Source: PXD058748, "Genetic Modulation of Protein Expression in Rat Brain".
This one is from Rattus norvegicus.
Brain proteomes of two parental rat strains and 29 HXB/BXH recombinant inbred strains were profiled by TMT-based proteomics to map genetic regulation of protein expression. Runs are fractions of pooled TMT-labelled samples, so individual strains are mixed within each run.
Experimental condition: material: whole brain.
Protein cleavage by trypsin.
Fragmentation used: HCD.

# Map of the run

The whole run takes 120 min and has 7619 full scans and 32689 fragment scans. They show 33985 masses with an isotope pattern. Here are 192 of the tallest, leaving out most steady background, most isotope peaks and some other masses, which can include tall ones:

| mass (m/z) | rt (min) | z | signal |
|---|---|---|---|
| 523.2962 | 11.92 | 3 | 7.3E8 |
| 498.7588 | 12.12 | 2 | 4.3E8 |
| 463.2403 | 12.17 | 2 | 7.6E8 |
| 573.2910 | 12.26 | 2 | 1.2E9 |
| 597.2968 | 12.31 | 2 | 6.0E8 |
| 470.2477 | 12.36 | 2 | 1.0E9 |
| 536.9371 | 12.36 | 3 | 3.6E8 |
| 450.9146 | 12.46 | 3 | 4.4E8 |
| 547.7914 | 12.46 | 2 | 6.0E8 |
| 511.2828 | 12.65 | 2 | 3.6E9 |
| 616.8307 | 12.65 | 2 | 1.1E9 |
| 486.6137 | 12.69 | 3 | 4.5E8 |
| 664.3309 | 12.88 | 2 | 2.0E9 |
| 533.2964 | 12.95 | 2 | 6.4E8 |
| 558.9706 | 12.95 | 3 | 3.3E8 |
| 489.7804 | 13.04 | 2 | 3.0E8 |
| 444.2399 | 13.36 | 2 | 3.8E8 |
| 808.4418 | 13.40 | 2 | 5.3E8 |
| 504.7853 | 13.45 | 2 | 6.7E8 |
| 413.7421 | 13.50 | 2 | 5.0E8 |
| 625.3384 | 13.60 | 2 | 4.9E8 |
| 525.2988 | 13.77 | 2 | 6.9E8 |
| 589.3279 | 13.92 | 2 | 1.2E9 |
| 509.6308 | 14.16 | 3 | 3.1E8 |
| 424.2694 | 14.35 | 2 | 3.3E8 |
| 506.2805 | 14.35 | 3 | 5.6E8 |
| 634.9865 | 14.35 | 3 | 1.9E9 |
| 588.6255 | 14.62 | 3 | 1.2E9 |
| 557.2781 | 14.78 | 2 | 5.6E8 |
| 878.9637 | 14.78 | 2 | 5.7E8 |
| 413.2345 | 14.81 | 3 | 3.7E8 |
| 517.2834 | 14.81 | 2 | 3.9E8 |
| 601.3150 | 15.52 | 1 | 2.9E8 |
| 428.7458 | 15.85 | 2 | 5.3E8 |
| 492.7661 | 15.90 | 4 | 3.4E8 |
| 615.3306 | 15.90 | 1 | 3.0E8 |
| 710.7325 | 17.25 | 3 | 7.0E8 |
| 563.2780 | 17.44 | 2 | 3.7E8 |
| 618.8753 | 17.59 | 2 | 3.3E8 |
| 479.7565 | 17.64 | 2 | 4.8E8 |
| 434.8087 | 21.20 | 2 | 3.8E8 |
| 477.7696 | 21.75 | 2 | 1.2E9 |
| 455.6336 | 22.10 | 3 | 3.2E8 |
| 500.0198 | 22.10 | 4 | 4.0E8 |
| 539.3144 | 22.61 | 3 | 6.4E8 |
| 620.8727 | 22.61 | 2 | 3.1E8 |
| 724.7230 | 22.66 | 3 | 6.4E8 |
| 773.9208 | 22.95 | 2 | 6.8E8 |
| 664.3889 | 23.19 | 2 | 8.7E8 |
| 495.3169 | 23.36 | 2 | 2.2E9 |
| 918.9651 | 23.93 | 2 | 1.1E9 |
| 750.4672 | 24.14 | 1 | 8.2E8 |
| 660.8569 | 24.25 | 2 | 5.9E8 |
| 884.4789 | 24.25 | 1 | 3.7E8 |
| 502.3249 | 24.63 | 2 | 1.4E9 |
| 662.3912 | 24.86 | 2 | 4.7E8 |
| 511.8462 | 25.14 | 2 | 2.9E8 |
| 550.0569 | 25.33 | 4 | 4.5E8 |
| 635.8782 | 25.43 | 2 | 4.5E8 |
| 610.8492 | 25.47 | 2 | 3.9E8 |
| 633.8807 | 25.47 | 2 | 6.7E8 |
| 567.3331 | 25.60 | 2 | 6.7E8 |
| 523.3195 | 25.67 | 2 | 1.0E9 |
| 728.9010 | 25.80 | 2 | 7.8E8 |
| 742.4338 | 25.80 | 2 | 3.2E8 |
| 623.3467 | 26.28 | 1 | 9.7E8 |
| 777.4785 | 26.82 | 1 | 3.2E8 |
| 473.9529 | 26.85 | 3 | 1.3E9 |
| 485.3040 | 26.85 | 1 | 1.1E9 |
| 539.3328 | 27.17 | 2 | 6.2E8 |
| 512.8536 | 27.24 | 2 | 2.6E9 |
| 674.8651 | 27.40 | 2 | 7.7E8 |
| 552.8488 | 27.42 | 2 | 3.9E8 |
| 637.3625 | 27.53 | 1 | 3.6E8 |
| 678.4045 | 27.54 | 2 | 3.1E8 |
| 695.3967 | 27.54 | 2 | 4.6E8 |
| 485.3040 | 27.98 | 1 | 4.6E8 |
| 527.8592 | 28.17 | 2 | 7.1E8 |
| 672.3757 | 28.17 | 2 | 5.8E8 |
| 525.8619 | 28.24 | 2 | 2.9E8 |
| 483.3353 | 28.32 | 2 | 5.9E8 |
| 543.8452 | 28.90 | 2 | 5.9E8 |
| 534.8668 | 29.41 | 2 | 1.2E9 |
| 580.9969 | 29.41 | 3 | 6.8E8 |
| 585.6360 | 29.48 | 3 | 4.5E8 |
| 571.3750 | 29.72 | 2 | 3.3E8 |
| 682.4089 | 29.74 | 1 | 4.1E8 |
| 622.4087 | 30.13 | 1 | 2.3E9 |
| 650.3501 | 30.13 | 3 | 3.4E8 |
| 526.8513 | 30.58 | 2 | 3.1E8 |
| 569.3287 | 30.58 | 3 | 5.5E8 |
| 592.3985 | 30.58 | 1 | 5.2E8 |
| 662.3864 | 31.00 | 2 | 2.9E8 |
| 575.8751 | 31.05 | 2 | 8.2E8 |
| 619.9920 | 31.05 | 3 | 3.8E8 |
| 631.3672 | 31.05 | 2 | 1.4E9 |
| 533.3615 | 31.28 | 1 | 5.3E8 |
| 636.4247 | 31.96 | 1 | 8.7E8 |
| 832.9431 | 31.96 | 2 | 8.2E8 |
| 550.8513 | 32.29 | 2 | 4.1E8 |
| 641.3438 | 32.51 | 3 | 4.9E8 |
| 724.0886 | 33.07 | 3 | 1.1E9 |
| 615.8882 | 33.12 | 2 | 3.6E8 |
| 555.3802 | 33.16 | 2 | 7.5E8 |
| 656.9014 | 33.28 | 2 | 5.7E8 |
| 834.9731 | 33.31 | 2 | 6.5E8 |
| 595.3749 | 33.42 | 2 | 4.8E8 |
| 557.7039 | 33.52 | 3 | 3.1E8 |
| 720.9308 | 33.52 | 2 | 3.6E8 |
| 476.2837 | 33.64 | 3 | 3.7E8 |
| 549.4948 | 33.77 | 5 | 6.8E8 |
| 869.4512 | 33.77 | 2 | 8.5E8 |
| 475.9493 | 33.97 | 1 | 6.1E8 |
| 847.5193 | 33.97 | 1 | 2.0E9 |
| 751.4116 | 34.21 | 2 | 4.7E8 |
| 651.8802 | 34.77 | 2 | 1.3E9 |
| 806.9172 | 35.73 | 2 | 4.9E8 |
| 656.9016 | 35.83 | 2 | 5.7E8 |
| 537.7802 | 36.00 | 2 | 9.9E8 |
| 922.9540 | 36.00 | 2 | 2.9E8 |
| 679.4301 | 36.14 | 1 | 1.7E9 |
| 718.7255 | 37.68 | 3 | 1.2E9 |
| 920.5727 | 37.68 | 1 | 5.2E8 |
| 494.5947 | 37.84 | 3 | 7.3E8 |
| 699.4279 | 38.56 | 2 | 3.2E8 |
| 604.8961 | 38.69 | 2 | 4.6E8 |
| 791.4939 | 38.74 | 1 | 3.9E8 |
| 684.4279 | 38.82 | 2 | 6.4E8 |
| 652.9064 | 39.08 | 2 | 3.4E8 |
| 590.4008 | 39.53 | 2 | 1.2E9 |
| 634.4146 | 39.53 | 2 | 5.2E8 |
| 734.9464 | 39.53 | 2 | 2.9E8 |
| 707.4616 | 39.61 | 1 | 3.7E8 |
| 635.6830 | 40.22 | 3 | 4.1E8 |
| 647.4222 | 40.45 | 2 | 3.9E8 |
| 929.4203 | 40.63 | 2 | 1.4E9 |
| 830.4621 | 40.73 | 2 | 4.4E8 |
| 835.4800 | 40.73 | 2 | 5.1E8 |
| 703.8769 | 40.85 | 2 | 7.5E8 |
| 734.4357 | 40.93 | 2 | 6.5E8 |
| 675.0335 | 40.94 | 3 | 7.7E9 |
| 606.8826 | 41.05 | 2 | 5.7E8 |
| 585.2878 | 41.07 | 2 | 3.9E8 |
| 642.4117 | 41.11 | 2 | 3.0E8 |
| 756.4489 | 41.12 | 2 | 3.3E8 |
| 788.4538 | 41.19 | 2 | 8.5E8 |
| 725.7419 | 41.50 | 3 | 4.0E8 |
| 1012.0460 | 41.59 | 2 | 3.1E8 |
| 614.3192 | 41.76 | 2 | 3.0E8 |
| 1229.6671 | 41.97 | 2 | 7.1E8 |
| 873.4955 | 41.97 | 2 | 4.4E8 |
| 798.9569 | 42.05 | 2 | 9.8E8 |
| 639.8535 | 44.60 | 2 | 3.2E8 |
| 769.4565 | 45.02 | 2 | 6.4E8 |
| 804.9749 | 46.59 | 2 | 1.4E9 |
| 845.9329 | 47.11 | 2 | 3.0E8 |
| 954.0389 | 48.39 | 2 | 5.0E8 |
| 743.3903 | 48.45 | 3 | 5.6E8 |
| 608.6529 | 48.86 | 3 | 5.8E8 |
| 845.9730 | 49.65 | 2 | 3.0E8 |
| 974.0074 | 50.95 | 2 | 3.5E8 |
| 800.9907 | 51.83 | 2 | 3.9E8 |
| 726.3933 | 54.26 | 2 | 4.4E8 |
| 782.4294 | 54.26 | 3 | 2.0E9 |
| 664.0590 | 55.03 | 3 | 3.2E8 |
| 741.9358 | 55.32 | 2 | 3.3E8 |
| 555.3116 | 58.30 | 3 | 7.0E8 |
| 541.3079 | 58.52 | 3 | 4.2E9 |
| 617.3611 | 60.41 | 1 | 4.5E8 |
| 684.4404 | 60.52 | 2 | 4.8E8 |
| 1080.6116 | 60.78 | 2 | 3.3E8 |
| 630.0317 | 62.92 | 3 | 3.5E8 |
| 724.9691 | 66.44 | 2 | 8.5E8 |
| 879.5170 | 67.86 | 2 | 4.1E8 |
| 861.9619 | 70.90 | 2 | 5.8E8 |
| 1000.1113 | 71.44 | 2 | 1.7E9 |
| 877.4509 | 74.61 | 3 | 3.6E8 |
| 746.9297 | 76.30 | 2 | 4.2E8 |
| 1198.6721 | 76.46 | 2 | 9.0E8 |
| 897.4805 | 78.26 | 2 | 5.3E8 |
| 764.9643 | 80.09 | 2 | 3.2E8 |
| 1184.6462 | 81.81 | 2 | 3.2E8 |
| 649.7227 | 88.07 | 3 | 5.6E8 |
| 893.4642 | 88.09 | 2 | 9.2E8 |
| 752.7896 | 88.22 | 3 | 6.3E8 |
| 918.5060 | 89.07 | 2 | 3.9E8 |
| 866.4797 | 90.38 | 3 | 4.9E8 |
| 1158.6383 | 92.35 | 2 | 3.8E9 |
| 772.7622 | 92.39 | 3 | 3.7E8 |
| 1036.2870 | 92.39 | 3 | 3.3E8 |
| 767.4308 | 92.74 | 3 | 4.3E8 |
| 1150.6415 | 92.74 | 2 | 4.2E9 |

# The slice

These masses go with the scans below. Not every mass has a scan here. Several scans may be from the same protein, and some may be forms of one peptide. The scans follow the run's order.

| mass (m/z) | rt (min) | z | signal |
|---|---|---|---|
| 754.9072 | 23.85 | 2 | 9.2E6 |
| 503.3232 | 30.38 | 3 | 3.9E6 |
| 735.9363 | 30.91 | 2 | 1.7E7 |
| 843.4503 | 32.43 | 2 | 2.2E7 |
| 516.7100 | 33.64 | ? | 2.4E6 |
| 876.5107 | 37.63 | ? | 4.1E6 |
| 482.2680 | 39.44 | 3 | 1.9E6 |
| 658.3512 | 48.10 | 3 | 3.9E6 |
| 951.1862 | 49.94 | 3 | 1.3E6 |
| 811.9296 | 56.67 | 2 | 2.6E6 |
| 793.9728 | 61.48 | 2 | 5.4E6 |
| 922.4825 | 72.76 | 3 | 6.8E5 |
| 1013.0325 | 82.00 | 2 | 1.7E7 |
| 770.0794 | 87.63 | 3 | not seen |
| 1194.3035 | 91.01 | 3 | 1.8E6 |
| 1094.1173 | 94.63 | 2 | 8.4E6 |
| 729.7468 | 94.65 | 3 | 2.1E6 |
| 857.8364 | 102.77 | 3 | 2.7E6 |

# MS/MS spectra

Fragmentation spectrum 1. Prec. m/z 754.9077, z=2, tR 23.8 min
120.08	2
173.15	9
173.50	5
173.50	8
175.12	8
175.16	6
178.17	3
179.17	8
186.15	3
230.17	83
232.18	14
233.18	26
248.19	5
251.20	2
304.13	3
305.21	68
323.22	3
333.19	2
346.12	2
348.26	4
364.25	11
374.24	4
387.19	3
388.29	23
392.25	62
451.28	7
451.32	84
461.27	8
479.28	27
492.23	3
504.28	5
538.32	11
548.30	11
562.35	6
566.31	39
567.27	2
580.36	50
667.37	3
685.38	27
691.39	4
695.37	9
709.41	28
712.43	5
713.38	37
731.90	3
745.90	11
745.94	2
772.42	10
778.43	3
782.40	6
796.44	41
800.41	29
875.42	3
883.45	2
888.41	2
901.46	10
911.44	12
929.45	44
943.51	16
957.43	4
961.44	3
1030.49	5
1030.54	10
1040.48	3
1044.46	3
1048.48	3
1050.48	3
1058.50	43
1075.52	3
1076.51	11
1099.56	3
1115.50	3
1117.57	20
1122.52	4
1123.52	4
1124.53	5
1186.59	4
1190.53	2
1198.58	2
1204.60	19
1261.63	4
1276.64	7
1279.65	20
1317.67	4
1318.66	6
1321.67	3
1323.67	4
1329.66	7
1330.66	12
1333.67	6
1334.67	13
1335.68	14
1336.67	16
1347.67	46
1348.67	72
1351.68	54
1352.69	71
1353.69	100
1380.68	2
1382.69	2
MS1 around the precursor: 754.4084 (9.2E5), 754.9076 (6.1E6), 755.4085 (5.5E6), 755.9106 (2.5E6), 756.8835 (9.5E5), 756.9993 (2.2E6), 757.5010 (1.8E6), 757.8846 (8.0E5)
Ion assignments: 451.32 = y1 +K[TMTpro], 580.36 = y2 +E, 709.41 = y3 +E, 796.44 = y4 +S, 943.51 = y5 +F, 1030.54 = y6 +S, 1117.57 = y7 +S, 392.25 = b1 +[TMTpro]-S, 479.28 = b2 +S, 566.31 = b3 +S, 713.38 = b4 +F, 800.41 = b5 +S, 929.45 = b6 +E, 1058.50 = b7 +E, 562.35 = y2-H2O, 691.39 = y3-H2O, 778.43 = y4-H2O, 1099.56 = y7-H2O, 461.27 = b2-H2O, 548.30 = b3-H2O, 695.37 = b4-H2O, 782.40 = b5-H2O, 911.44 = b6-H2O, 1040.48 = b7-H2O, 364.25 = a1, 451.28 = a2, 538.32 = a3, 685.38 = a4, 772.42 = a5, 901.46 = a6, 745.90 = p-H2O++, 346.12 = SEE internal, 120.08 = imm. F, 305.21 = intact tag
Sequence: [TMTpro]-SSSFSEEK[TMTpro] (0.99)

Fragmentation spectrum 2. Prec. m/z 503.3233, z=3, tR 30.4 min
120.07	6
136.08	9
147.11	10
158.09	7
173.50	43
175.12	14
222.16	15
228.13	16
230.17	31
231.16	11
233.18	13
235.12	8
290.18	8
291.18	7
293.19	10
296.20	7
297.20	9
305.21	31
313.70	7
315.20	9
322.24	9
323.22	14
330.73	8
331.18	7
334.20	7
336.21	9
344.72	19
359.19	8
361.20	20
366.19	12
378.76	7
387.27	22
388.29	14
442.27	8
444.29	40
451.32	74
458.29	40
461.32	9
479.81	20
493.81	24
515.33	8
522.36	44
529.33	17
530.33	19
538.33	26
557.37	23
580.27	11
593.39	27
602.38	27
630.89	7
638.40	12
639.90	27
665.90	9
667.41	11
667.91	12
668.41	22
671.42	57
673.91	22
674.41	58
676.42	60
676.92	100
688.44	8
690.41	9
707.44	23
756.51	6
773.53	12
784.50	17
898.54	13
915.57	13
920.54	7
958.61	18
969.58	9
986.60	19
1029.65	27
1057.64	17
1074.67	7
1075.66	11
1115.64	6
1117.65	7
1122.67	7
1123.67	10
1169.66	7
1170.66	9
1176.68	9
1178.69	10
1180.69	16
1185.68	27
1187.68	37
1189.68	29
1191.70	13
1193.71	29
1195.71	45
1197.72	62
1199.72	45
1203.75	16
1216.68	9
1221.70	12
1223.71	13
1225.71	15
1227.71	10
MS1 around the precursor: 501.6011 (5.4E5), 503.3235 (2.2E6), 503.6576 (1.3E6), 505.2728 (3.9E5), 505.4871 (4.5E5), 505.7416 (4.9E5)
Ion assignments: 451.32 = y1 +K[TMTpro], 522.36 = y2 +A, 593.39 = y3 +A, 297.20 = y3++, 707.44 = y4 +N, 461.32 = b1 +[TMTpro]-R, 231.16 = b1++, 688.44 = b3 +LN, 344.72 = b3++, 915.57 = b5 +IN, 458.29 = b5++, 986.60 = b6 +A, 493.81 = b6++, 1057.64 = b7 +A, 529.33 = b7++, 690.41 = y4-NH3, 557.37 = b2-NH3, 671.42 = b3-NH3, 336.21 = b3-NH3++, 784.50 = b4-NH3, 898.54 = b5-NH3, 969.58 = b6-NH3, 958.61 = a6, 1029.65 = a7, 305.21 = intact tag
Sequence: [TMTpro]-RLNINAAK[TMTpro] (0.99)

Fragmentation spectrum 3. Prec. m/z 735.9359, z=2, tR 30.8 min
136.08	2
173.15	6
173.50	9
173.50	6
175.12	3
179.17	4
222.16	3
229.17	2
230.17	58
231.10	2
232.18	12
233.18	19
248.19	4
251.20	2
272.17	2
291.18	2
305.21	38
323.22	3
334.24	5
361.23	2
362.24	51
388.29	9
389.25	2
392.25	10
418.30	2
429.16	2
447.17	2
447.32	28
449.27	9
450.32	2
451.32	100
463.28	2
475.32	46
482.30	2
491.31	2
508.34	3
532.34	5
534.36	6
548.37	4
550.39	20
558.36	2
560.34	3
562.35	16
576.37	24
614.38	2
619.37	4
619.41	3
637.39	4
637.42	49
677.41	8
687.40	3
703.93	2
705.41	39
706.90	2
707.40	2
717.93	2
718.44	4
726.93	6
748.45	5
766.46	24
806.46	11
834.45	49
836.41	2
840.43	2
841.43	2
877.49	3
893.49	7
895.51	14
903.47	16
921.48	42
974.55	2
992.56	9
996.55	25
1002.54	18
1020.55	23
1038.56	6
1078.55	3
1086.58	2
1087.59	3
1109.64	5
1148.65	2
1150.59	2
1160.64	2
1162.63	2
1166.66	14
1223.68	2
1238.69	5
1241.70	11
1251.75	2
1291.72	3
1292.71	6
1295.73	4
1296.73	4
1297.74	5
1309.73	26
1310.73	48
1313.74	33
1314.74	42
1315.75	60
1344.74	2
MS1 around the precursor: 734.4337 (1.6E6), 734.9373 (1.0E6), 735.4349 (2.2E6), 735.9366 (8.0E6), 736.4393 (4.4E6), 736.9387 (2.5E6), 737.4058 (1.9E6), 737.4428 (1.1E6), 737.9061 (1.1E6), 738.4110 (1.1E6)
Ion assignments: 451.32 = y1 +K[TMTpro], 550.39 = y2 +V, 637.42 = y3 +S, 766.46 = y4 +E, 895.51 = y5 +E, 996.55 = y6 +T, 1109.64 = y7 +I, 362.24 = b1 +[TMTpro]-G, 475.32 = b2 +I, 576.37 = b3 +T, 705.41 = b4 +E, 834.45 = b5 +E, 921.48 = b6 +S, 1020.55 = b7 +V, 619.41 = y3-H2O, 748.45 = y4-H2O, 877.49 = y5-H2O, 558.36 = b3-H2O, 687.40 = b4-H2O, 903.47 = b6-H2O, 1002.54 = b7-H2O, 334.24 = a1, 447.32 = a2, 548.37 = a3, 677.41 = a4, 806.46 = a5, 893.49 = a6, 992.56 = a7, 726.93 = p-H2O++, 231.10 = TE internal, 447.17 = TEES internal, 305.21 = intact tag
Sequence: [TMTpro]-GITEESVK[TMTpro] (0.99)

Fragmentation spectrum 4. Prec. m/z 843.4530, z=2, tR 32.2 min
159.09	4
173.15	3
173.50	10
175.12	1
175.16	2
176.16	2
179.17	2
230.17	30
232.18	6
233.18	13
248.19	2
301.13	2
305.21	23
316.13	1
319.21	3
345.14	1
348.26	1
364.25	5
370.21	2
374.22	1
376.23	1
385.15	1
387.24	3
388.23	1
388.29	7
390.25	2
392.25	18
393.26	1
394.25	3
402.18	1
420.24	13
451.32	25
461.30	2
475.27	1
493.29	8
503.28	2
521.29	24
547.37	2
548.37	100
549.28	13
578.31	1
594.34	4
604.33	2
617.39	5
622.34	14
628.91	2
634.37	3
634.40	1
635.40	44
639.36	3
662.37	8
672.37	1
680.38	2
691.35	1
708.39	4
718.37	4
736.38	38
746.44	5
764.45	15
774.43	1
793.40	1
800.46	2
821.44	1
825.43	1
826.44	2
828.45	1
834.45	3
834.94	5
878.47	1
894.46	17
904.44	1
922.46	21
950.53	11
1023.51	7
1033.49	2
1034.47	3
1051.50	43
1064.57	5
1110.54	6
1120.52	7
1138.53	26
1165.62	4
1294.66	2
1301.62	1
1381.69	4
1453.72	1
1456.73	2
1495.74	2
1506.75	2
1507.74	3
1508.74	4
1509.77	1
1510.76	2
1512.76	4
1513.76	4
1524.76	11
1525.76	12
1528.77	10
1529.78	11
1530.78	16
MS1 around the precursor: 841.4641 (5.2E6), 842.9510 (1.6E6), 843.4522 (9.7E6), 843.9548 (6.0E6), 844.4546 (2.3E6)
Ion assignments: 451.32 = y1 +K[TMTpro], 548.37 = y2 +P, 635.40 = y3 +S, 764.45 = y4 +E, 950.53 = y5 +W, 1064.57 = y6 +N, 1165.62 = y7 +T, 1294.66 = y8 +E, 392.25 = b1 +[TMTpro]-S, 521.29 = b2 +E, 622.34 = b3 +T, 736.38 = b4 +N, 922.46 = b5 +W, 1051.50 = b6 +E, 1138.53 = b7 +S, 617.39 = y3-H2O, 746.44 = y4-H2O, 503.28 = b2-H2O, 604.33 = b3-H2O, 718.37 = b4-H2O, 904.44 = b5-H2O, 1033.49 = b6-H2O, 1034.47 = b6-NH3, 1120.52 = b7-H2O, 364.25 = a1, 493.29 = a2, 594.34 = a3, 708.39 = a4, 894.46 = a5, 1023.51 = a6, 1110.54 = a7, 834.45 = p-H2O++, 834.94 = p-NH3++, 301.13 = NW internal, 316.13 = WE internal, 345.14 = ETN internal, 402.18 = TNW internal, 159.09 = imm. W, 305.21 = intact tag
Sequence: [TMTpro]-SETNWESPK[TMTpro] (0.99)

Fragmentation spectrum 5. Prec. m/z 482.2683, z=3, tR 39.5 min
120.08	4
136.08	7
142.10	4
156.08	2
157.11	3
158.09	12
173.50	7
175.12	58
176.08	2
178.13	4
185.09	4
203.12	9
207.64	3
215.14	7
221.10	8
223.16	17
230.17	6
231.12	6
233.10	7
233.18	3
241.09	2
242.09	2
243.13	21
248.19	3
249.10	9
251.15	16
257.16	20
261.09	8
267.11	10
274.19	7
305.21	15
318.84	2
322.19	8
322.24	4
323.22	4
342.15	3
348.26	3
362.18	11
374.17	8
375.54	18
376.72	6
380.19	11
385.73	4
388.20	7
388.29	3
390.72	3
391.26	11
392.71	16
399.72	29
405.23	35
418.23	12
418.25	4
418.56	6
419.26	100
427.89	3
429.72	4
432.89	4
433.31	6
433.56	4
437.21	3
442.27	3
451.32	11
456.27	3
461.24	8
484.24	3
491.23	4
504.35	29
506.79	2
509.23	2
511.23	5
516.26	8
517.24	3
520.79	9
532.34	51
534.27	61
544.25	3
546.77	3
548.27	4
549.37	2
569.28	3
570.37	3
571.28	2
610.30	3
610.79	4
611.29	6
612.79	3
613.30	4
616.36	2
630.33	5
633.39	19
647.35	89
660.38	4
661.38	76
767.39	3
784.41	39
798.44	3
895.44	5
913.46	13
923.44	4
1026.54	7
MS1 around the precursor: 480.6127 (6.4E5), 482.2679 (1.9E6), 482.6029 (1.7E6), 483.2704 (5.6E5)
Ion assignments: 175.12 = y1 +R, 274.19 = y2 +V, 405.23 = y3 +M, 534.27 = y4 +E, 647.35 = y5 +L, 784.41 = y6 +H, 392.71 = y6++, 913.46 = y7 +E, 1026.54 = y8 +L, 419.26 = b1 +[TMTpro]-N, 532.34 = b2 +L, 661.38 = b3 +E, 798.44 = b4 +H, 399.72 = b4++, 456.27 = b5++ +L, 520.79 = b6++ +E, 157.11 = y1-H2O, 158.09 = y1-NH3, 257.16 = y2-NH3, 388.20 = y3-NH3, 516.26 = y4-H2O, 517.24 = y4-NH3, 630.33 = y5-NH3, 767.39 = y6-NH3, 895.44 = y7-H2O, 390.72 = b4-H2O++, 391.26 = a1, 504.35 = a2, 633.39 = a3, 203.12 = MV-CO internal, 215.14 = LE-CO internal, 223.16 = HL-CO internal, 231.12 = MV internal, 233.10 = EM-CO internal, 243.13 = LE internal, 249.10 = EH-H2O internal, 251.15 = HL internal, 261.09 = EM internal, 267.11 = EH internal, 362.18 = LEH-H2O internal, 374.17 = LEM internal, 380.19 = LEH internal, 509.23 = EHLE internal, 511.23 = HLEM internal, 305.21 = intact tag
Sequence: [TMTpro]-NLEHLEMVR (0.99)

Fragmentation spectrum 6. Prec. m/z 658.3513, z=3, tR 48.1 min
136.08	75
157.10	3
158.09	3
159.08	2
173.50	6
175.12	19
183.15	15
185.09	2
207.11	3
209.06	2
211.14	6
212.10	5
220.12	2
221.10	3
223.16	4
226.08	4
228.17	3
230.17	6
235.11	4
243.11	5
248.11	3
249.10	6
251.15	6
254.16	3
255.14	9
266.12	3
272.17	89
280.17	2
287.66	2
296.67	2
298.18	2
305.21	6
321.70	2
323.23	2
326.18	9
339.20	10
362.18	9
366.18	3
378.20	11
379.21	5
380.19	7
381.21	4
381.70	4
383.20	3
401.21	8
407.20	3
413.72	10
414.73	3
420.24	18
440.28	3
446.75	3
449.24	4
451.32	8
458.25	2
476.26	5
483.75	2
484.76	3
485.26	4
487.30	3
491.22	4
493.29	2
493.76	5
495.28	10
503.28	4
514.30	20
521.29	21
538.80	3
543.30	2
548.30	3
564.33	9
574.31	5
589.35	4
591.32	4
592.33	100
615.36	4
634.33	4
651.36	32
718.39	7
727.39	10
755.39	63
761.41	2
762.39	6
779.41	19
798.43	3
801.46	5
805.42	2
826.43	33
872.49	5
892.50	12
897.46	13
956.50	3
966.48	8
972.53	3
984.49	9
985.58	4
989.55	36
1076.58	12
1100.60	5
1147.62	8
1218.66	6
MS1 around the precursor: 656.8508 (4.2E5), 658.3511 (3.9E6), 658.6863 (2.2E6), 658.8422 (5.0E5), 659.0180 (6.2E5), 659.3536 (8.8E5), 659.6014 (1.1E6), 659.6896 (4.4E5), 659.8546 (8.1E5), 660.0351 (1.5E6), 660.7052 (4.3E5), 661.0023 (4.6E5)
Ion assignments: 175.12 = y1 +R, 272.17 = y2 +P, 401.21 = y3 +E, 514.30 = y4 +L, 651.36 = y5 +H, 326.18 = y5++, 779.41 = y6 +Q, 892.50 = y7 +L, 446.75 = y7++, 989.55 = y8 +P, 495.28 = y8++, 1076.58 = y9 +S, 538.80 = y9++, 1147.62 = y10 +A, 574.31 = y10++, 1218.66 = y11 +A, 420.24 = b1 +[TMTpro]-D, 521.29 = b2 +T, 592.33 = b3 +A, 755.39 = b4 +Y, 826.43 = b5 +A, 897.46 = b6 +A, 984.49 = b7 +S, 158.09 = y1-NH3, 254.16 = y2-H2O, 255.14 = y2-NH3, 383.20 = y3-H2O, 634.33 = y5-NH3, 761.41 = y6-H2O, 762.39 = y6-NH3, 381.21 = y6-H2O++, 381.70 = y6-NH3++, 972.53 = y8-NH3, 503.28 = b2-H2O, 966.48 = b7-H2O, 493.29 = a2, 564.33 = a3, 727.39 = a4, 798.43 = a5, 956.50 = a7, 157.10 = SP-CO internal, 159.08 = AS internal, 183.15 = PL-CO internal, 185.09 = SP internal, 207.11 = AY-CO internal, 211.14 = PL internal, 223.16 = HL-CO internal, 235.11 = AY internal, 251.15 = HL internal, 266.12 = QH internal, 280.17 = SPL-H2O internal, 298.18 = SPL internal, 339.20 = PLQ internal, 362.18 = HLE-H2O internal, 379.21 = LQH internal, 380.19 = HLE internal, 476.26 = PLQH internal, 589.35 = PLQHL internal, 718.39 = PLQHLE internal, 136.08 = imm. Y, 305.21 = intact tag
Sequence: [TMTpro]-DTAYAASPLQHLEPR (0.99)

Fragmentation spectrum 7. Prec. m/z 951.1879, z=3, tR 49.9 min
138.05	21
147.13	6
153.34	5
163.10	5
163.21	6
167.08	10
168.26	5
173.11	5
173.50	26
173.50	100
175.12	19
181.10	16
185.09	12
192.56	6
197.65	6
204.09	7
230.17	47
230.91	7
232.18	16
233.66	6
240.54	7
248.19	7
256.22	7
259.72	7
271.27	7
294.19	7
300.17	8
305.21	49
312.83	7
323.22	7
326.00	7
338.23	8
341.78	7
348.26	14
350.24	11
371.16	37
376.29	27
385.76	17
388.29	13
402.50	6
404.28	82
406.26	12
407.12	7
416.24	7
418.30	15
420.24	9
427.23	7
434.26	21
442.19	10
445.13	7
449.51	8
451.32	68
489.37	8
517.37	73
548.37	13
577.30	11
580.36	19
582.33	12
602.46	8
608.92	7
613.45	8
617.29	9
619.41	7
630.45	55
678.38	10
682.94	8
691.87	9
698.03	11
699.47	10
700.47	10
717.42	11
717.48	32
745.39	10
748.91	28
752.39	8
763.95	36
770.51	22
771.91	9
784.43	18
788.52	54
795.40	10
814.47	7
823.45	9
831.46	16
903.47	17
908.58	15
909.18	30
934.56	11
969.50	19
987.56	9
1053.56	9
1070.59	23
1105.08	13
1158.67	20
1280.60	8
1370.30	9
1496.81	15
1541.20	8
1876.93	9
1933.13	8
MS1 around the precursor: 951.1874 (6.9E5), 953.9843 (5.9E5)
Ion assignments: 451.32 = y1 +K[TMTpro], 580.36 = y2 +E, 717.42 = y3 +H, 831.46 = y4 +N, 416.24 = y4++, 987.56 = y6 +GV, 404.28 = b1 +[TMTpro]-V, 517.37 = b2 +I, 630.45 = b3 +I, 717.48 = b4 +S, 699.47 = b4-H2O, 376.29 = a1, 489.37 = a2, 602.46 = a3, 371.16 = PSAD internal, 442.19 = PSADA internal, 305.21 = intact tag
Sequence: [TMTpro]-VIISTPSADAPMFVMGVNHEK[TMTpro] (0.90)

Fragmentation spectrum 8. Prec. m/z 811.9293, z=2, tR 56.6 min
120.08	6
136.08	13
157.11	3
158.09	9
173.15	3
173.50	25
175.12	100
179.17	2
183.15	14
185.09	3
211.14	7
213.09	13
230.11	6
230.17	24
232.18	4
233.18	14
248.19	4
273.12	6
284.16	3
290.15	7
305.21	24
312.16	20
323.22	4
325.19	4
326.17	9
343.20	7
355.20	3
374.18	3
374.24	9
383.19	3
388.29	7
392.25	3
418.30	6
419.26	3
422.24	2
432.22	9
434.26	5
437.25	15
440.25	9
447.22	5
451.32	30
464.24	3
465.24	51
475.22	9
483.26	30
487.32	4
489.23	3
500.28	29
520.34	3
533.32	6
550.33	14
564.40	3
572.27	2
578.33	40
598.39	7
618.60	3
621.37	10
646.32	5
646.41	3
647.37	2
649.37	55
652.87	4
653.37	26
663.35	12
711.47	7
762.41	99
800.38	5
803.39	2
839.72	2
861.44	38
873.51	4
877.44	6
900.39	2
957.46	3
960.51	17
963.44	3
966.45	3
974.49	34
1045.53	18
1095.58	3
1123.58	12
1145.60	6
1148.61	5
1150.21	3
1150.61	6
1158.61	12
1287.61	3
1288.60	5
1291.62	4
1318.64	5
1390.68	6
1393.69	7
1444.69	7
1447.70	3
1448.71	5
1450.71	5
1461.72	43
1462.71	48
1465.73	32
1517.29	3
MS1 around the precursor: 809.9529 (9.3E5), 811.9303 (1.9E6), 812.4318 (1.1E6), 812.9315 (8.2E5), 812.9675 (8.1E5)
Ion assignments: 175.12 = y1 +R, 290.15 = y2 +D, 500.28 = y4 +PI, 663.35 = y5 +Y, 762.41 = y6 +V, 877.44 = y7 +D, 974.49 = y8 +P, 1045.53 = y9 +A, 1158.61 = y10 +L, 465.24 = b1 +[TMTpro]-C[Carbamidomethyl], 578.33 = b2 +L, 649.37 = b3 +A, 861.44 = b5 +PD, 960.51 = b6 +V, 1123.58 = b7 +Y, 157.11 = y1-H2O, 158.09 = y1-NH3, 273.12 = y2-NH3, 483.26 = y4-NH3, 646.32 = y5-NH3, 957.46 = y8-NH3, 437.25 = a1, 550.33 = a2, 621.37 = a3, 1095.58 = a7, 183.15 = PI-CO internal, 185.09 = PD-CO internal, 211.14 = PI internal, 213.09 = PD internal, 312.16 = PDV internal, 326.17 = PID internal, 383.19 = APDV internal, 475.22 = PDVY internal, 489.23 = YPID internal, 572.27 = PDVYP internal, 136.08 = imm. Y, 305.21 = intact tag
Sequence: [TMTpro]-C[Carbamidomethyl]LAPDVYPIDR (0.99)

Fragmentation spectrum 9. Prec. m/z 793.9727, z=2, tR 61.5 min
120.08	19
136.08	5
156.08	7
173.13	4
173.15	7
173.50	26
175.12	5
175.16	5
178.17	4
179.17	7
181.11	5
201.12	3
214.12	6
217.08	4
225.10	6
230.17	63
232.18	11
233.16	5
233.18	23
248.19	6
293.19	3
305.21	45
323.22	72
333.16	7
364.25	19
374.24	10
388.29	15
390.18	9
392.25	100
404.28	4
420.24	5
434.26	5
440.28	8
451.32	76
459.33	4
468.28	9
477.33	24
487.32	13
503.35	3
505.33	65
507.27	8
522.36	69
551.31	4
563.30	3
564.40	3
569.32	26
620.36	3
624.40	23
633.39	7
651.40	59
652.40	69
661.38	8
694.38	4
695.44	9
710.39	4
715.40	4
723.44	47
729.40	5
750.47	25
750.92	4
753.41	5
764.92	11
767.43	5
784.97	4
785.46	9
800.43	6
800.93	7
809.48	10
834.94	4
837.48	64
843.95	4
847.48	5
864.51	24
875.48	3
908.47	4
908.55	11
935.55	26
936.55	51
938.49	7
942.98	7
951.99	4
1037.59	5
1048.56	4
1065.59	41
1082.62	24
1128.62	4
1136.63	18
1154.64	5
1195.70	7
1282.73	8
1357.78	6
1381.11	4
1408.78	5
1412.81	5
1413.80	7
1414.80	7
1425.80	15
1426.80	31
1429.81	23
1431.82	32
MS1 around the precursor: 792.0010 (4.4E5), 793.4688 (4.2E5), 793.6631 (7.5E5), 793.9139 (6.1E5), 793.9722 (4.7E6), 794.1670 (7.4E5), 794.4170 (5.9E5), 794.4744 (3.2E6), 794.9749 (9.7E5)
Ion assignments: 451.32 = y1 +K[TMTpro], 522.36 = y2 +A, 651.40 = y3 +E, 750.47 = y4 +V, 864.51 = y5 +N, 935.55 = y6 +A, 468.28 = y6++, 1082.62 = y7 +F, 1195.70 = y8 +I, 392.25 = b1 +[TMTpro]-S, 505.33 = b2 +I, 652.40 = b3 +F, 723.44 = b4 +A, 837.48 = b5 +N, 936.55 = b6 +V, 1065.59 = b7 +E, 1136.63 = b8 +A, 633.39 = y3-H2O, 847.48 = y5-NH3, 487.32 = b2-H2O, 1048.56 = b7-NH3, 364.25 = a1, 477.33 = a2, 624.40 = a3, 695.44 = a4, 809.48 = a5, 908.55 = a6, 1037.59 = a7, 784.97 = p-H2O++, 785.46 = p-NH3++, 214.12 = NV internal, 333.16 = FAN internal, 120.08 = imm. F, 305.21 = intact tag
Sequence: [TMTpro]-SIFANVEAK[TMTpro] (0.99)

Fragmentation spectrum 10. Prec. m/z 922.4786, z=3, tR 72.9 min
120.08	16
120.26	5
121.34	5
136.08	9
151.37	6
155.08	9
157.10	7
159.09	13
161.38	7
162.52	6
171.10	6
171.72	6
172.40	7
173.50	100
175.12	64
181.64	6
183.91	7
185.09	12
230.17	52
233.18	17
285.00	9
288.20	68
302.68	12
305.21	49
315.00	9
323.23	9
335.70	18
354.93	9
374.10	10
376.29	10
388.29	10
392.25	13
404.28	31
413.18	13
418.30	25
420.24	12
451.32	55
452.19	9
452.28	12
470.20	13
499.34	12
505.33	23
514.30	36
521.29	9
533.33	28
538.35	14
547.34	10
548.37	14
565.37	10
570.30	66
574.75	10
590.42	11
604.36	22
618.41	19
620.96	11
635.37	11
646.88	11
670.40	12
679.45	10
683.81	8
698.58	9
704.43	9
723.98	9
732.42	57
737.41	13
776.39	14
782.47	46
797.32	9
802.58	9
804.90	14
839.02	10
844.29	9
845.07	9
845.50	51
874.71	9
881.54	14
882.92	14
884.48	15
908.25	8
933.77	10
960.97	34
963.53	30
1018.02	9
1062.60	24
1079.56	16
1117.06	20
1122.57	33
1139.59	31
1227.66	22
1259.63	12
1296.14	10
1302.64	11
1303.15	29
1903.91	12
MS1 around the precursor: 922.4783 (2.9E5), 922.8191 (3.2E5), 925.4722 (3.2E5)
Ion assignments: 175.12 = y1 +R, 288.20 = y2 +L, 514.30 = y4 +PE, 670.40 = y5 +R, 335.70 = y5++, 1139.59 = y9, 570.30 = y9++, 776.39 = y12++ +PWE, 804.90 = y13++ +G, 960.97 = y16++ +PSQ, 1117.06 = y19++ +AQI, 404.28 = b1 +[TMTpro]-V, 533.33 = b2 +E, 604.36 = b3 +A, 732.42 = b4 +Q, 845.50 = b5 +I, 1122.57 = y9-NH3, 1903.91 = y16-NH3, 376.29 = a1, 505.33 = a2, 704.43 = a4, 413.18 = PWE internal, 470.20 = GPWE internal, 159.09 = imm. W, 305.21 = intact tag
Sequence: [TMTpro]-VEAQIPSQGPWEPGWERPELR (0.99)

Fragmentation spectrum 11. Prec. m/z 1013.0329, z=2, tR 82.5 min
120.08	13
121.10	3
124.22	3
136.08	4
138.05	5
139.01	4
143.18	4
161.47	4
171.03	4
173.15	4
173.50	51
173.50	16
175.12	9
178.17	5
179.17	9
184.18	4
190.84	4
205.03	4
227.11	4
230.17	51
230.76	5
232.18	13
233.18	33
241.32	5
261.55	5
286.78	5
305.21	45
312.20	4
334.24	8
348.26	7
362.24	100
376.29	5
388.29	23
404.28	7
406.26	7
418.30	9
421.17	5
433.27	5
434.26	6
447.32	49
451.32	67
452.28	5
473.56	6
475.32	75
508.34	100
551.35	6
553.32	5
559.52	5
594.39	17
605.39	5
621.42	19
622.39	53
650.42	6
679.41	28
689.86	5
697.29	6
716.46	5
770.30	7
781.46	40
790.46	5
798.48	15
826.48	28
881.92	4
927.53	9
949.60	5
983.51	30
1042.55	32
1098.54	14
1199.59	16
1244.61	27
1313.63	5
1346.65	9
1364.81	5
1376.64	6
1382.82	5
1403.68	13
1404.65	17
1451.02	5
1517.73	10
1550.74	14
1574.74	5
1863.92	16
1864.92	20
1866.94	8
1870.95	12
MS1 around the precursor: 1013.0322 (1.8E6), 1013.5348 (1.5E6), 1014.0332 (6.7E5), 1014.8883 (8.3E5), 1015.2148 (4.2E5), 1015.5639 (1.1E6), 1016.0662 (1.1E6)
Ion assignments: 451.32 = y1 +K[TMTpro], 508.34 = y2 +G, 621.42 = y3 +I, 781.46 = y4 +C[Carbamidomethyl], 983.51 = y6 +SD, 1098.54 = y7 +D, 1199.59 = y8 +T, 1346.65 = y9 +F, 1403.68 = y10 +G, 1550.74 = y11 +F, 362.24 = b1 +[TMTpro]-G, 475.32 = b2 +I, 622.39 = b3 +F, 679.41 = b4 +G, 826.48 = b5 +F, 927.53 = b6 +T, 1042.55 = b7 +D, 1244.61 = b9 +SD, 1404.65 = b10 +C[Carbamidomethyl], 1517.73 = b11 +I, 1574.74 = b12 +G, 334.24 = a1, 447.32 = a2, 594.39 = a3, 798.48 = a5, 1376.64 = a10, 421.17 = GFTD internal, 120.08 = imm. F, 305.21 = intact tag
Sequence: [TMTpro]-GIFGFTDSDC[Carbamidomethyl]IGK[TMTpro] (0.99)

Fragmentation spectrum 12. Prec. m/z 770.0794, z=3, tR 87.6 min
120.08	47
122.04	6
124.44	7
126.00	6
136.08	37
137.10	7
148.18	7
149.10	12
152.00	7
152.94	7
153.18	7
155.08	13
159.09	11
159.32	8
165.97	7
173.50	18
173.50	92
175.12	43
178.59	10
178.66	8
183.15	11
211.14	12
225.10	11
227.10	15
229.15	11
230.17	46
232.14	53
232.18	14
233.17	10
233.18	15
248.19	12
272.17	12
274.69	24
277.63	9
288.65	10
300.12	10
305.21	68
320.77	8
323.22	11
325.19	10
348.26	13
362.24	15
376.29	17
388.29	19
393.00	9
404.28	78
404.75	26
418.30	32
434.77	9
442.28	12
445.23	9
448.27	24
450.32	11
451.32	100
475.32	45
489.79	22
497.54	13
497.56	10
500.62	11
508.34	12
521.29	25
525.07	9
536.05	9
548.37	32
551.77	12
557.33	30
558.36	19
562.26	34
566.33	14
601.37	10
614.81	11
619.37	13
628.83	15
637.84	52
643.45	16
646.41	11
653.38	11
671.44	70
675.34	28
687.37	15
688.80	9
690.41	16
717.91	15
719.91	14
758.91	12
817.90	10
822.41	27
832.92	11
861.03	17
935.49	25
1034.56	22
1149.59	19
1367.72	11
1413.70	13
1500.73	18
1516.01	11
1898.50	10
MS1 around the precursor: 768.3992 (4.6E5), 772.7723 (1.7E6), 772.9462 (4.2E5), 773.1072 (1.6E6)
Ion assignments: 175.12 = y1 +R, 232.14 = y2 +G, 562.26 = y6, 675.34 = y7 +L, 822.41 = y8 +F, 935.49 = y9 +L, 1034.56 = y10 +V, 1149.59 = y11 +D, 1413.70 = y13 +TY, 1500.73 = y14 +S, 404.28 = b1 +[TMTpro]-V, 558.36 = b3 +PG, 671.44 = b4 +L, 404.75 = b5++ +H, 448.27 = b6++ +S, 637.84 = b9++ +TYD, 687.37 = b10++ +V, 489.79 = b7-H2O++, 628.83 = b9-H2O++, 376.29 = a1, 643.45 = a4, 120.08 = imm. F, 136.08 = imm. Y, 305.21 = intact tag
Sequence: [TMTpro]-VPGLHSTYDVLFLGTGDGR (0.99)

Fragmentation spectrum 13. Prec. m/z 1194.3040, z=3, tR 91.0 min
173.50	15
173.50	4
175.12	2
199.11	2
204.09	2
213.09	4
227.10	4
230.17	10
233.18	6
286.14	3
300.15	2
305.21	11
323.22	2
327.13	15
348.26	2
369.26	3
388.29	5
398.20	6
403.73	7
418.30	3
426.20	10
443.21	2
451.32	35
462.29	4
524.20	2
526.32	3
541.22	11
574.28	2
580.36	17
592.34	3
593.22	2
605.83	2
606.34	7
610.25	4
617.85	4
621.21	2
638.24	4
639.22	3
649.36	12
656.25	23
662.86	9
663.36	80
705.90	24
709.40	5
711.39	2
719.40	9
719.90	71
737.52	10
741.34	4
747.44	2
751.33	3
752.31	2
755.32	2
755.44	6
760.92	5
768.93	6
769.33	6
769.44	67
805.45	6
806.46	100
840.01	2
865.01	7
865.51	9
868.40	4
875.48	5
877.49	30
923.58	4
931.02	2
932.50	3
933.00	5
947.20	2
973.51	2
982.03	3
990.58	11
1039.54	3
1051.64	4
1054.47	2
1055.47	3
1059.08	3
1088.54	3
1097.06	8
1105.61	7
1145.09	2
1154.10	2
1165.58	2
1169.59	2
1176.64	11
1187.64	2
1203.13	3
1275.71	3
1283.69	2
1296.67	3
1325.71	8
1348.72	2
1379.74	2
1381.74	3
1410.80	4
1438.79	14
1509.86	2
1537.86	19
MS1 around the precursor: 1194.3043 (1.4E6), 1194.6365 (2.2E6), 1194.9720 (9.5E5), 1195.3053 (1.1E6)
Ion assignments: 451.32 = y1 +K[TMTpro], 580.36 = y2 +E, 709.40 = y3 +E, 806.46 = y4 +P, 403.73 = y4++, 877.49 = y5 +A, 990.58 = y6 +L, 1105.61 = y7 +D, 1176.64 = y8 +A, 1275.71 = y9 +V, 737.52 = b1 +[TMTpro]-K[TMTpro], 369.26 = b1++, 923.58 = b3 +GE, 462.29 = b3++, 1051.64 = b4 +Q, 526.32 = b4++, 606.34 = b5++ +C[Carbamidomethyl], 1325.71 = b6 +N, 663.36 = b6++, 1438.79 = b7 +I, 719.90 = b7++, 1537.86 = b8 +V, 769.44 = b8++, 875.48 = b10++ +PD, 932.50 = b11++ +N, 982.03 = b12++ +V, 1039.54 = b13++ +D, 1097.06 = b14++ +D, 1203.13 = b16++ +IV, 711.39 = b7-NH3++, 760.92 = b8-NH3++, 973.51 = b12-NH3++, 1088.54 = b14-NH3++, 1145.09 = b15-NH3++, 1410.80 = a7, 1509.86 = a8, 199.11 = PE-CO internal, 213.09 = PD internal, 227.10 = PE internal, 286.14 = VAD internal, 300.15 = ADL internal, 327.13 = PDN internal, 426.20 = VPDN internal, 443.21 = VDDI internal, 541.22 = PDNVD internal, 656.25 = PDNVDD internal, 305.21 = intact tag, 933.00 = b11++ iso1
Sequence: [TMTpro]-K[TMTpro]GEQC[Carbamidomethyl]NIVPDNVDDIVADLAPEEK[TMTpro] (0.99)

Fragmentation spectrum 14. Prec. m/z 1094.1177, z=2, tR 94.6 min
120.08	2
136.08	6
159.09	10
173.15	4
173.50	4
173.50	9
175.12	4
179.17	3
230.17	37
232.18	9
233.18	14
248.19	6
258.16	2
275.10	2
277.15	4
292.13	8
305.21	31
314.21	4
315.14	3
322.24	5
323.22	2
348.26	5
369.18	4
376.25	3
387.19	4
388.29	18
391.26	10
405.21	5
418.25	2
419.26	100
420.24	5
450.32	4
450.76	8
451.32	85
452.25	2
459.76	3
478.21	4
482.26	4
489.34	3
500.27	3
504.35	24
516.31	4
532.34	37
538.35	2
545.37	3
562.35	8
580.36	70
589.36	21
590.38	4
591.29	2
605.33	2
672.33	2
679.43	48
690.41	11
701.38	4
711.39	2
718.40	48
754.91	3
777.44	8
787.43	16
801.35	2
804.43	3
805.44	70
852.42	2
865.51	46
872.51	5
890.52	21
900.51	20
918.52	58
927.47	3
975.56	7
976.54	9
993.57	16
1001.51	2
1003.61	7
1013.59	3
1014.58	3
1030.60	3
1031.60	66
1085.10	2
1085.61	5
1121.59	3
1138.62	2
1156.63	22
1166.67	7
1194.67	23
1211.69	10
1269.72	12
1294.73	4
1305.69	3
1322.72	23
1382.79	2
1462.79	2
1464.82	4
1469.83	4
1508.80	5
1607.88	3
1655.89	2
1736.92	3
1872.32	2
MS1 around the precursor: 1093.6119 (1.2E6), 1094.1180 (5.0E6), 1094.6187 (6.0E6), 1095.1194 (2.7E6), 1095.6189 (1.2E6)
Ion assignments: 451.32 = y1 +K[TMTpro], 580.36 = y2 +E, 679.43 = y3 +V, 865.51 = y4 +W, 993.57 = y5 +Q, 1156.63 = y6 +Y, 1269.72 = y7 +L, 1382.79 = y8 +I, 1469.83 = y9 +S, 1655.89 = y11 +GE, 419.26 = b1 +[TMTpro]-N, 532.34 = b2 +I, 589.36 = b3 +G, 718.40 = b4 +E, 805.44 = b5 +S, 918.52 = b6 +I, 1031.60 = b7 +L, 1194.67 = b8 +Y, 1322.72 = b9 +Q, 1508.80 = b10 +W, 1607.88 = b11 +V, 1736.92 = b12 +E, 562.35 = y2-H2O, 975.56 = y5-H2O, 976.54 = y5-NH3, 1138.62 = y6-H2O, 701.38 = b4-NH3, 787.43 = b5-H2O, 900.51 = b6-H2O, 1013.59 = b7-H2O, 1014.58 = b7-NH3, 1305.69 = b9-NH3, 391.26 = a1, 504.35 = a2, 690.41 = a4, 777.44 = a5, 890.52 = a6, 1003.61 = a7, 1166.67 = a8, 1294.73 = a9, 1085.61 = p-NH3++, 277.15 = LY internal, 292.13 = YQ internal, 314.21 = SIL internal, 315.14 = QW internal, 387.19 = IGES internal, 405.21 = LYQ internal, 478.21 = YQW internal, 591.29 = LYQW internal, 136.08 = imm. Y, 159.09 = imm. W, 305.21 = intact tag
Sequence: [TMTpro]-NIGESILYQWVEK[TMTpro] (0.99)

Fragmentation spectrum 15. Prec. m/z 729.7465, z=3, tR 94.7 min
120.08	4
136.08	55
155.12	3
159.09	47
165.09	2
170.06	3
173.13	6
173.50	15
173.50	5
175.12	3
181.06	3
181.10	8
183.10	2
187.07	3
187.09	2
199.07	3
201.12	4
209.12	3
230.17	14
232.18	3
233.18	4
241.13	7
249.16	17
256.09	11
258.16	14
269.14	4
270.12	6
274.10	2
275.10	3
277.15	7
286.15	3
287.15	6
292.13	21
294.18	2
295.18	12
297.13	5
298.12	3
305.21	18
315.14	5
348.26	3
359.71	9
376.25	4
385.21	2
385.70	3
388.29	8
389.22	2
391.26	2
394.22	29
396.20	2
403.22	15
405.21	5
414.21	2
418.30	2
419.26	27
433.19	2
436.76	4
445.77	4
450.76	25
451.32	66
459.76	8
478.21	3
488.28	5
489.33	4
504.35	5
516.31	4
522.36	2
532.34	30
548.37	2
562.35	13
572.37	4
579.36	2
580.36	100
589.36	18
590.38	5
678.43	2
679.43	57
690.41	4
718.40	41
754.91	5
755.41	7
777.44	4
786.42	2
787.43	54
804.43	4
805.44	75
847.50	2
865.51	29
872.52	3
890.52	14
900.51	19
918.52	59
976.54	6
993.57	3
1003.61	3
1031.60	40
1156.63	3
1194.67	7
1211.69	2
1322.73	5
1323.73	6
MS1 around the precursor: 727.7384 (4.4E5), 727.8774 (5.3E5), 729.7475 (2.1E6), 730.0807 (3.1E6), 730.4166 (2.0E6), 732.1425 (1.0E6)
The same neutral mass as scan 14, in a different charge state and at about the same time. The peaks in common include scan 14's b8, b9, y1, y2, y3, y4, y5 and y6.
Ion assignments: 451.32 = y1 +K[TMTpro], 580.36 = y2 +E, 679.43 = y3 +V, 865.51 = y4 +W, 993.57 = y5 +Q, 1156.63 = y6 +Y, 419.26 = b1 +[TMTpro]-N, 532.34 = b2 +I, 589.36 = b3 +G, 718.40 = b4 +E, 805.44 = b5 +S, 918.52 = b6 +I, 1031.60 = b7 +L, 1194.67 = b8 +Y, 1322.73 = b9 +Q, 562.35 = y2-H2O, 847.50 = y4-H2O, 976.54 = y5-NH3, 488.28 = y5-H2O++, 787.43 = b5-H2O, 900.51 = b6-H2O, 391.26 = a1, 504.35 = a2, 690.41 = a4, 777.44 = a5, 890.52 = a6, 1003.61 = a7, 173.13 = SI-CO internal, 187.07 = GE internal, 201.12 = SI internal, 249.16 = LY-CO internal, 256.09 = GES-H2O internal, 258.16 = WV-CO internal, 274.10 = GES internal, 277.15 = LY internal, 286.15 = WV internal, 287.15 = QW-CO internal, 292.13 = YQ internal, 315.14 = QW internal, 405.21 = LYQ internal, 414.21 = QWV internal, 478.21 = YQW internal, 136.08 = imm. Y, 159.09 = imm. W, 305.21 = intact tag, 1323.73 = b9 iso1
Sequence: [TMTpro]-NIGESILYQWVEK[TMTpro] (0.99)

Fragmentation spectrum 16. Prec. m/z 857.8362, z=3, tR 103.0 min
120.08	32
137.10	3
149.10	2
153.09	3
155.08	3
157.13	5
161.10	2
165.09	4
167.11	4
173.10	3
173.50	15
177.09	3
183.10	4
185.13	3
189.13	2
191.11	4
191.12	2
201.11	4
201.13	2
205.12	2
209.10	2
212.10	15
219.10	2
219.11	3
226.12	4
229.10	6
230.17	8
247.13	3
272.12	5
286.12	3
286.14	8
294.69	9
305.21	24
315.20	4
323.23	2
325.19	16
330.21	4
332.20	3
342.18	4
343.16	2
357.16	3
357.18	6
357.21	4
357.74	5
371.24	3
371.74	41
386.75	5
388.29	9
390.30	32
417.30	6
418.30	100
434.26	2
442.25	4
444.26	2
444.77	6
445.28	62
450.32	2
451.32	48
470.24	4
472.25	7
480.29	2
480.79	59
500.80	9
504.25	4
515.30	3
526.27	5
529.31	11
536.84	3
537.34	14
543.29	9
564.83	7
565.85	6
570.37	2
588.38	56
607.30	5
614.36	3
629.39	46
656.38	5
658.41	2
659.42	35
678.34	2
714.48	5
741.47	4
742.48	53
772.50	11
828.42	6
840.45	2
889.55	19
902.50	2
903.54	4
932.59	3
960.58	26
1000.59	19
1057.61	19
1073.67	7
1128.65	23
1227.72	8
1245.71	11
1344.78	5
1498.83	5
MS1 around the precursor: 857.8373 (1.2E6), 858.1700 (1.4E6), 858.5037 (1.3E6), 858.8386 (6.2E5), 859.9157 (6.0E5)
Ion assignments: 451.32 = y1 +K[TMTpro], 588.38 = y2 +H, 294.69 = y2++, 659.42 = y3 +A, 330.21 = y3++, 772.50 = y4 +L, 386.75 = y4++, 903.54 = y5 +M, 1000.59 = y6 +P, 500.80 = y6++, 1057.61 = y7 +G, 529.31 = y7++, 1128.65 = y8 +A, 564.83 = y8++, 1227.72 = y9 +V, 614.36 = y9++, 1498.83 = y12 +GDV, 418.30 = b1 +[TMTpro]-I, 629.39 = b3 +PN, 742.48 = b4 +I, 889.55 = b5 +F, 960.58 = b6 +A, 1073.67 = b7 +I, 1245.71 = b9 +GD, 1344.78 = b10 +V, 570.37 = y2-H2O, 390.30 = a1, 714.48 = a4, 932.59 = a6, 155.08 = GP internal, 157.13 = AI-CO internal, 185.13 = AI internal, 191.12 = FA-CO internal, 201.11 = PM-CO internal, 209.10 = AH internal, 212.10 = PN internal, 219.11 = FA internal, 226.12 = AGP internal, 229.10 = PM internal, 272.12 = GDV internal, 286.12 = GPM internal, 286.14 = IGD internal, 325.19 = PNI internal, 332.20 = IFA internal, 342.18 = PML internal, 357.16 = AGPM internal, 357.18 = AIGD internal, 472.25 = PNIF internal, 543.29 = PNIFA internal, 656.38 = PNIFAI internal, 120.08 = imm. F, 305.21 = intact tag
Sequence: [TMTpro]-IPNIFAIGDVVAGPMLAHK[TMTpro] (0.99)

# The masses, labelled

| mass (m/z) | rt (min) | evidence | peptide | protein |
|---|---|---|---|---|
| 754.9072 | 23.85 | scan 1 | [TMTpro]-SSSFSEEK[TMTpro] | Acin1 |
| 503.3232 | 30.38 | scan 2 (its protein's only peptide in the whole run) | [TMTpro]-RLNINAAK[TMTpro] | Ada (rests on one peptide) |
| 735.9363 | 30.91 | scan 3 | [TMTpro]-GITEESVK[TMTpro] | Acin1 |
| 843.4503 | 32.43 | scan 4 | [TMTpro]-SETNWESPK[TMTpro] | Mtdh |
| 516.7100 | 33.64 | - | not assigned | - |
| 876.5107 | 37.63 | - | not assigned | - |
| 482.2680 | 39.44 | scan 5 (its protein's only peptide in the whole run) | [TMTpro]-NLEHLEMVR | Fbxo38 (rests on one peptide) |
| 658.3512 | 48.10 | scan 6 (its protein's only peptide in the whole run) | [TMTpro]-DTAYAASPLQHLEPR | Fbxl17l1 (rests on one peptide) |
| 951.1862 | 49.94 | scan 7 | [TMTpro]-VIISTPSADAPMFVMGVNHEK[TMTpro] | a variant or close relative of Gapdh |
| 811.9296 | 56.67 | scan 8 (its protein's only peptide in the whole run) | [TMTpro]-C[Carbamidomethyl]LAPDVYPIDR | Vcam1 (rests on one peptide) |
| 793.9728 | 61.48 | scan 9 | [TMTpro]-SIFANVEAK[TMTpro] | Washc4 |
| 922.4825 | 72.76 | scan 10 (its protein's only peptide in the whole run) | [TMTpro]-VEAQIPSQGPWEPGWERPELR | Tspoap1 (rests on one peptide) |
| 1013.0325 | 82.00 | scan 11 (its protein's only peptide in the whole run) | [TMTpro]-GIFGFTDSDC[Carbamidomethyl]IGK[TMTpro] | Wars1 (rests on one peptide) |
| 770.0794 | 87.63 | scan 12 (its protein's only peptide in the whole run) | [TMTpro]-VPGLHSTYDVLFLGTGDGR | Sema4b (rests on one peptide) |
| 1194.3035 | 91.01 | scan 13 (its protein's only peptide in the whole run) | [TMTpro]-K[TMTpro]GEQC[Carbamidomethyl]NIVPDNVDDIVADLAPEEK[TMTpro] | Spon1 (rests on one peptide) |
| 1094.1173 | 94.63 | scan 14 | [TMTpro]-NIGESILYQWVEK[TMTpro] | Impact |
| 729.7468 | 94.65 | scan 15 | [TMTpro]-NIGESILYQWVEK[TMTpro] | Impact |
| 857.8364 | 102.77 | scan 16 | [TMTpro]-IPNIFAIGDVVAGPMLAHK[TMTpro] | Dld |

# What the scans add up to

- Scans 1 and 3: 2 peptides of Apoptotic chromatin condensation inducer in the nucleus (Acin1, E9PST5). These scans cover residues 206-213 and 542-549 of its 1339 residues.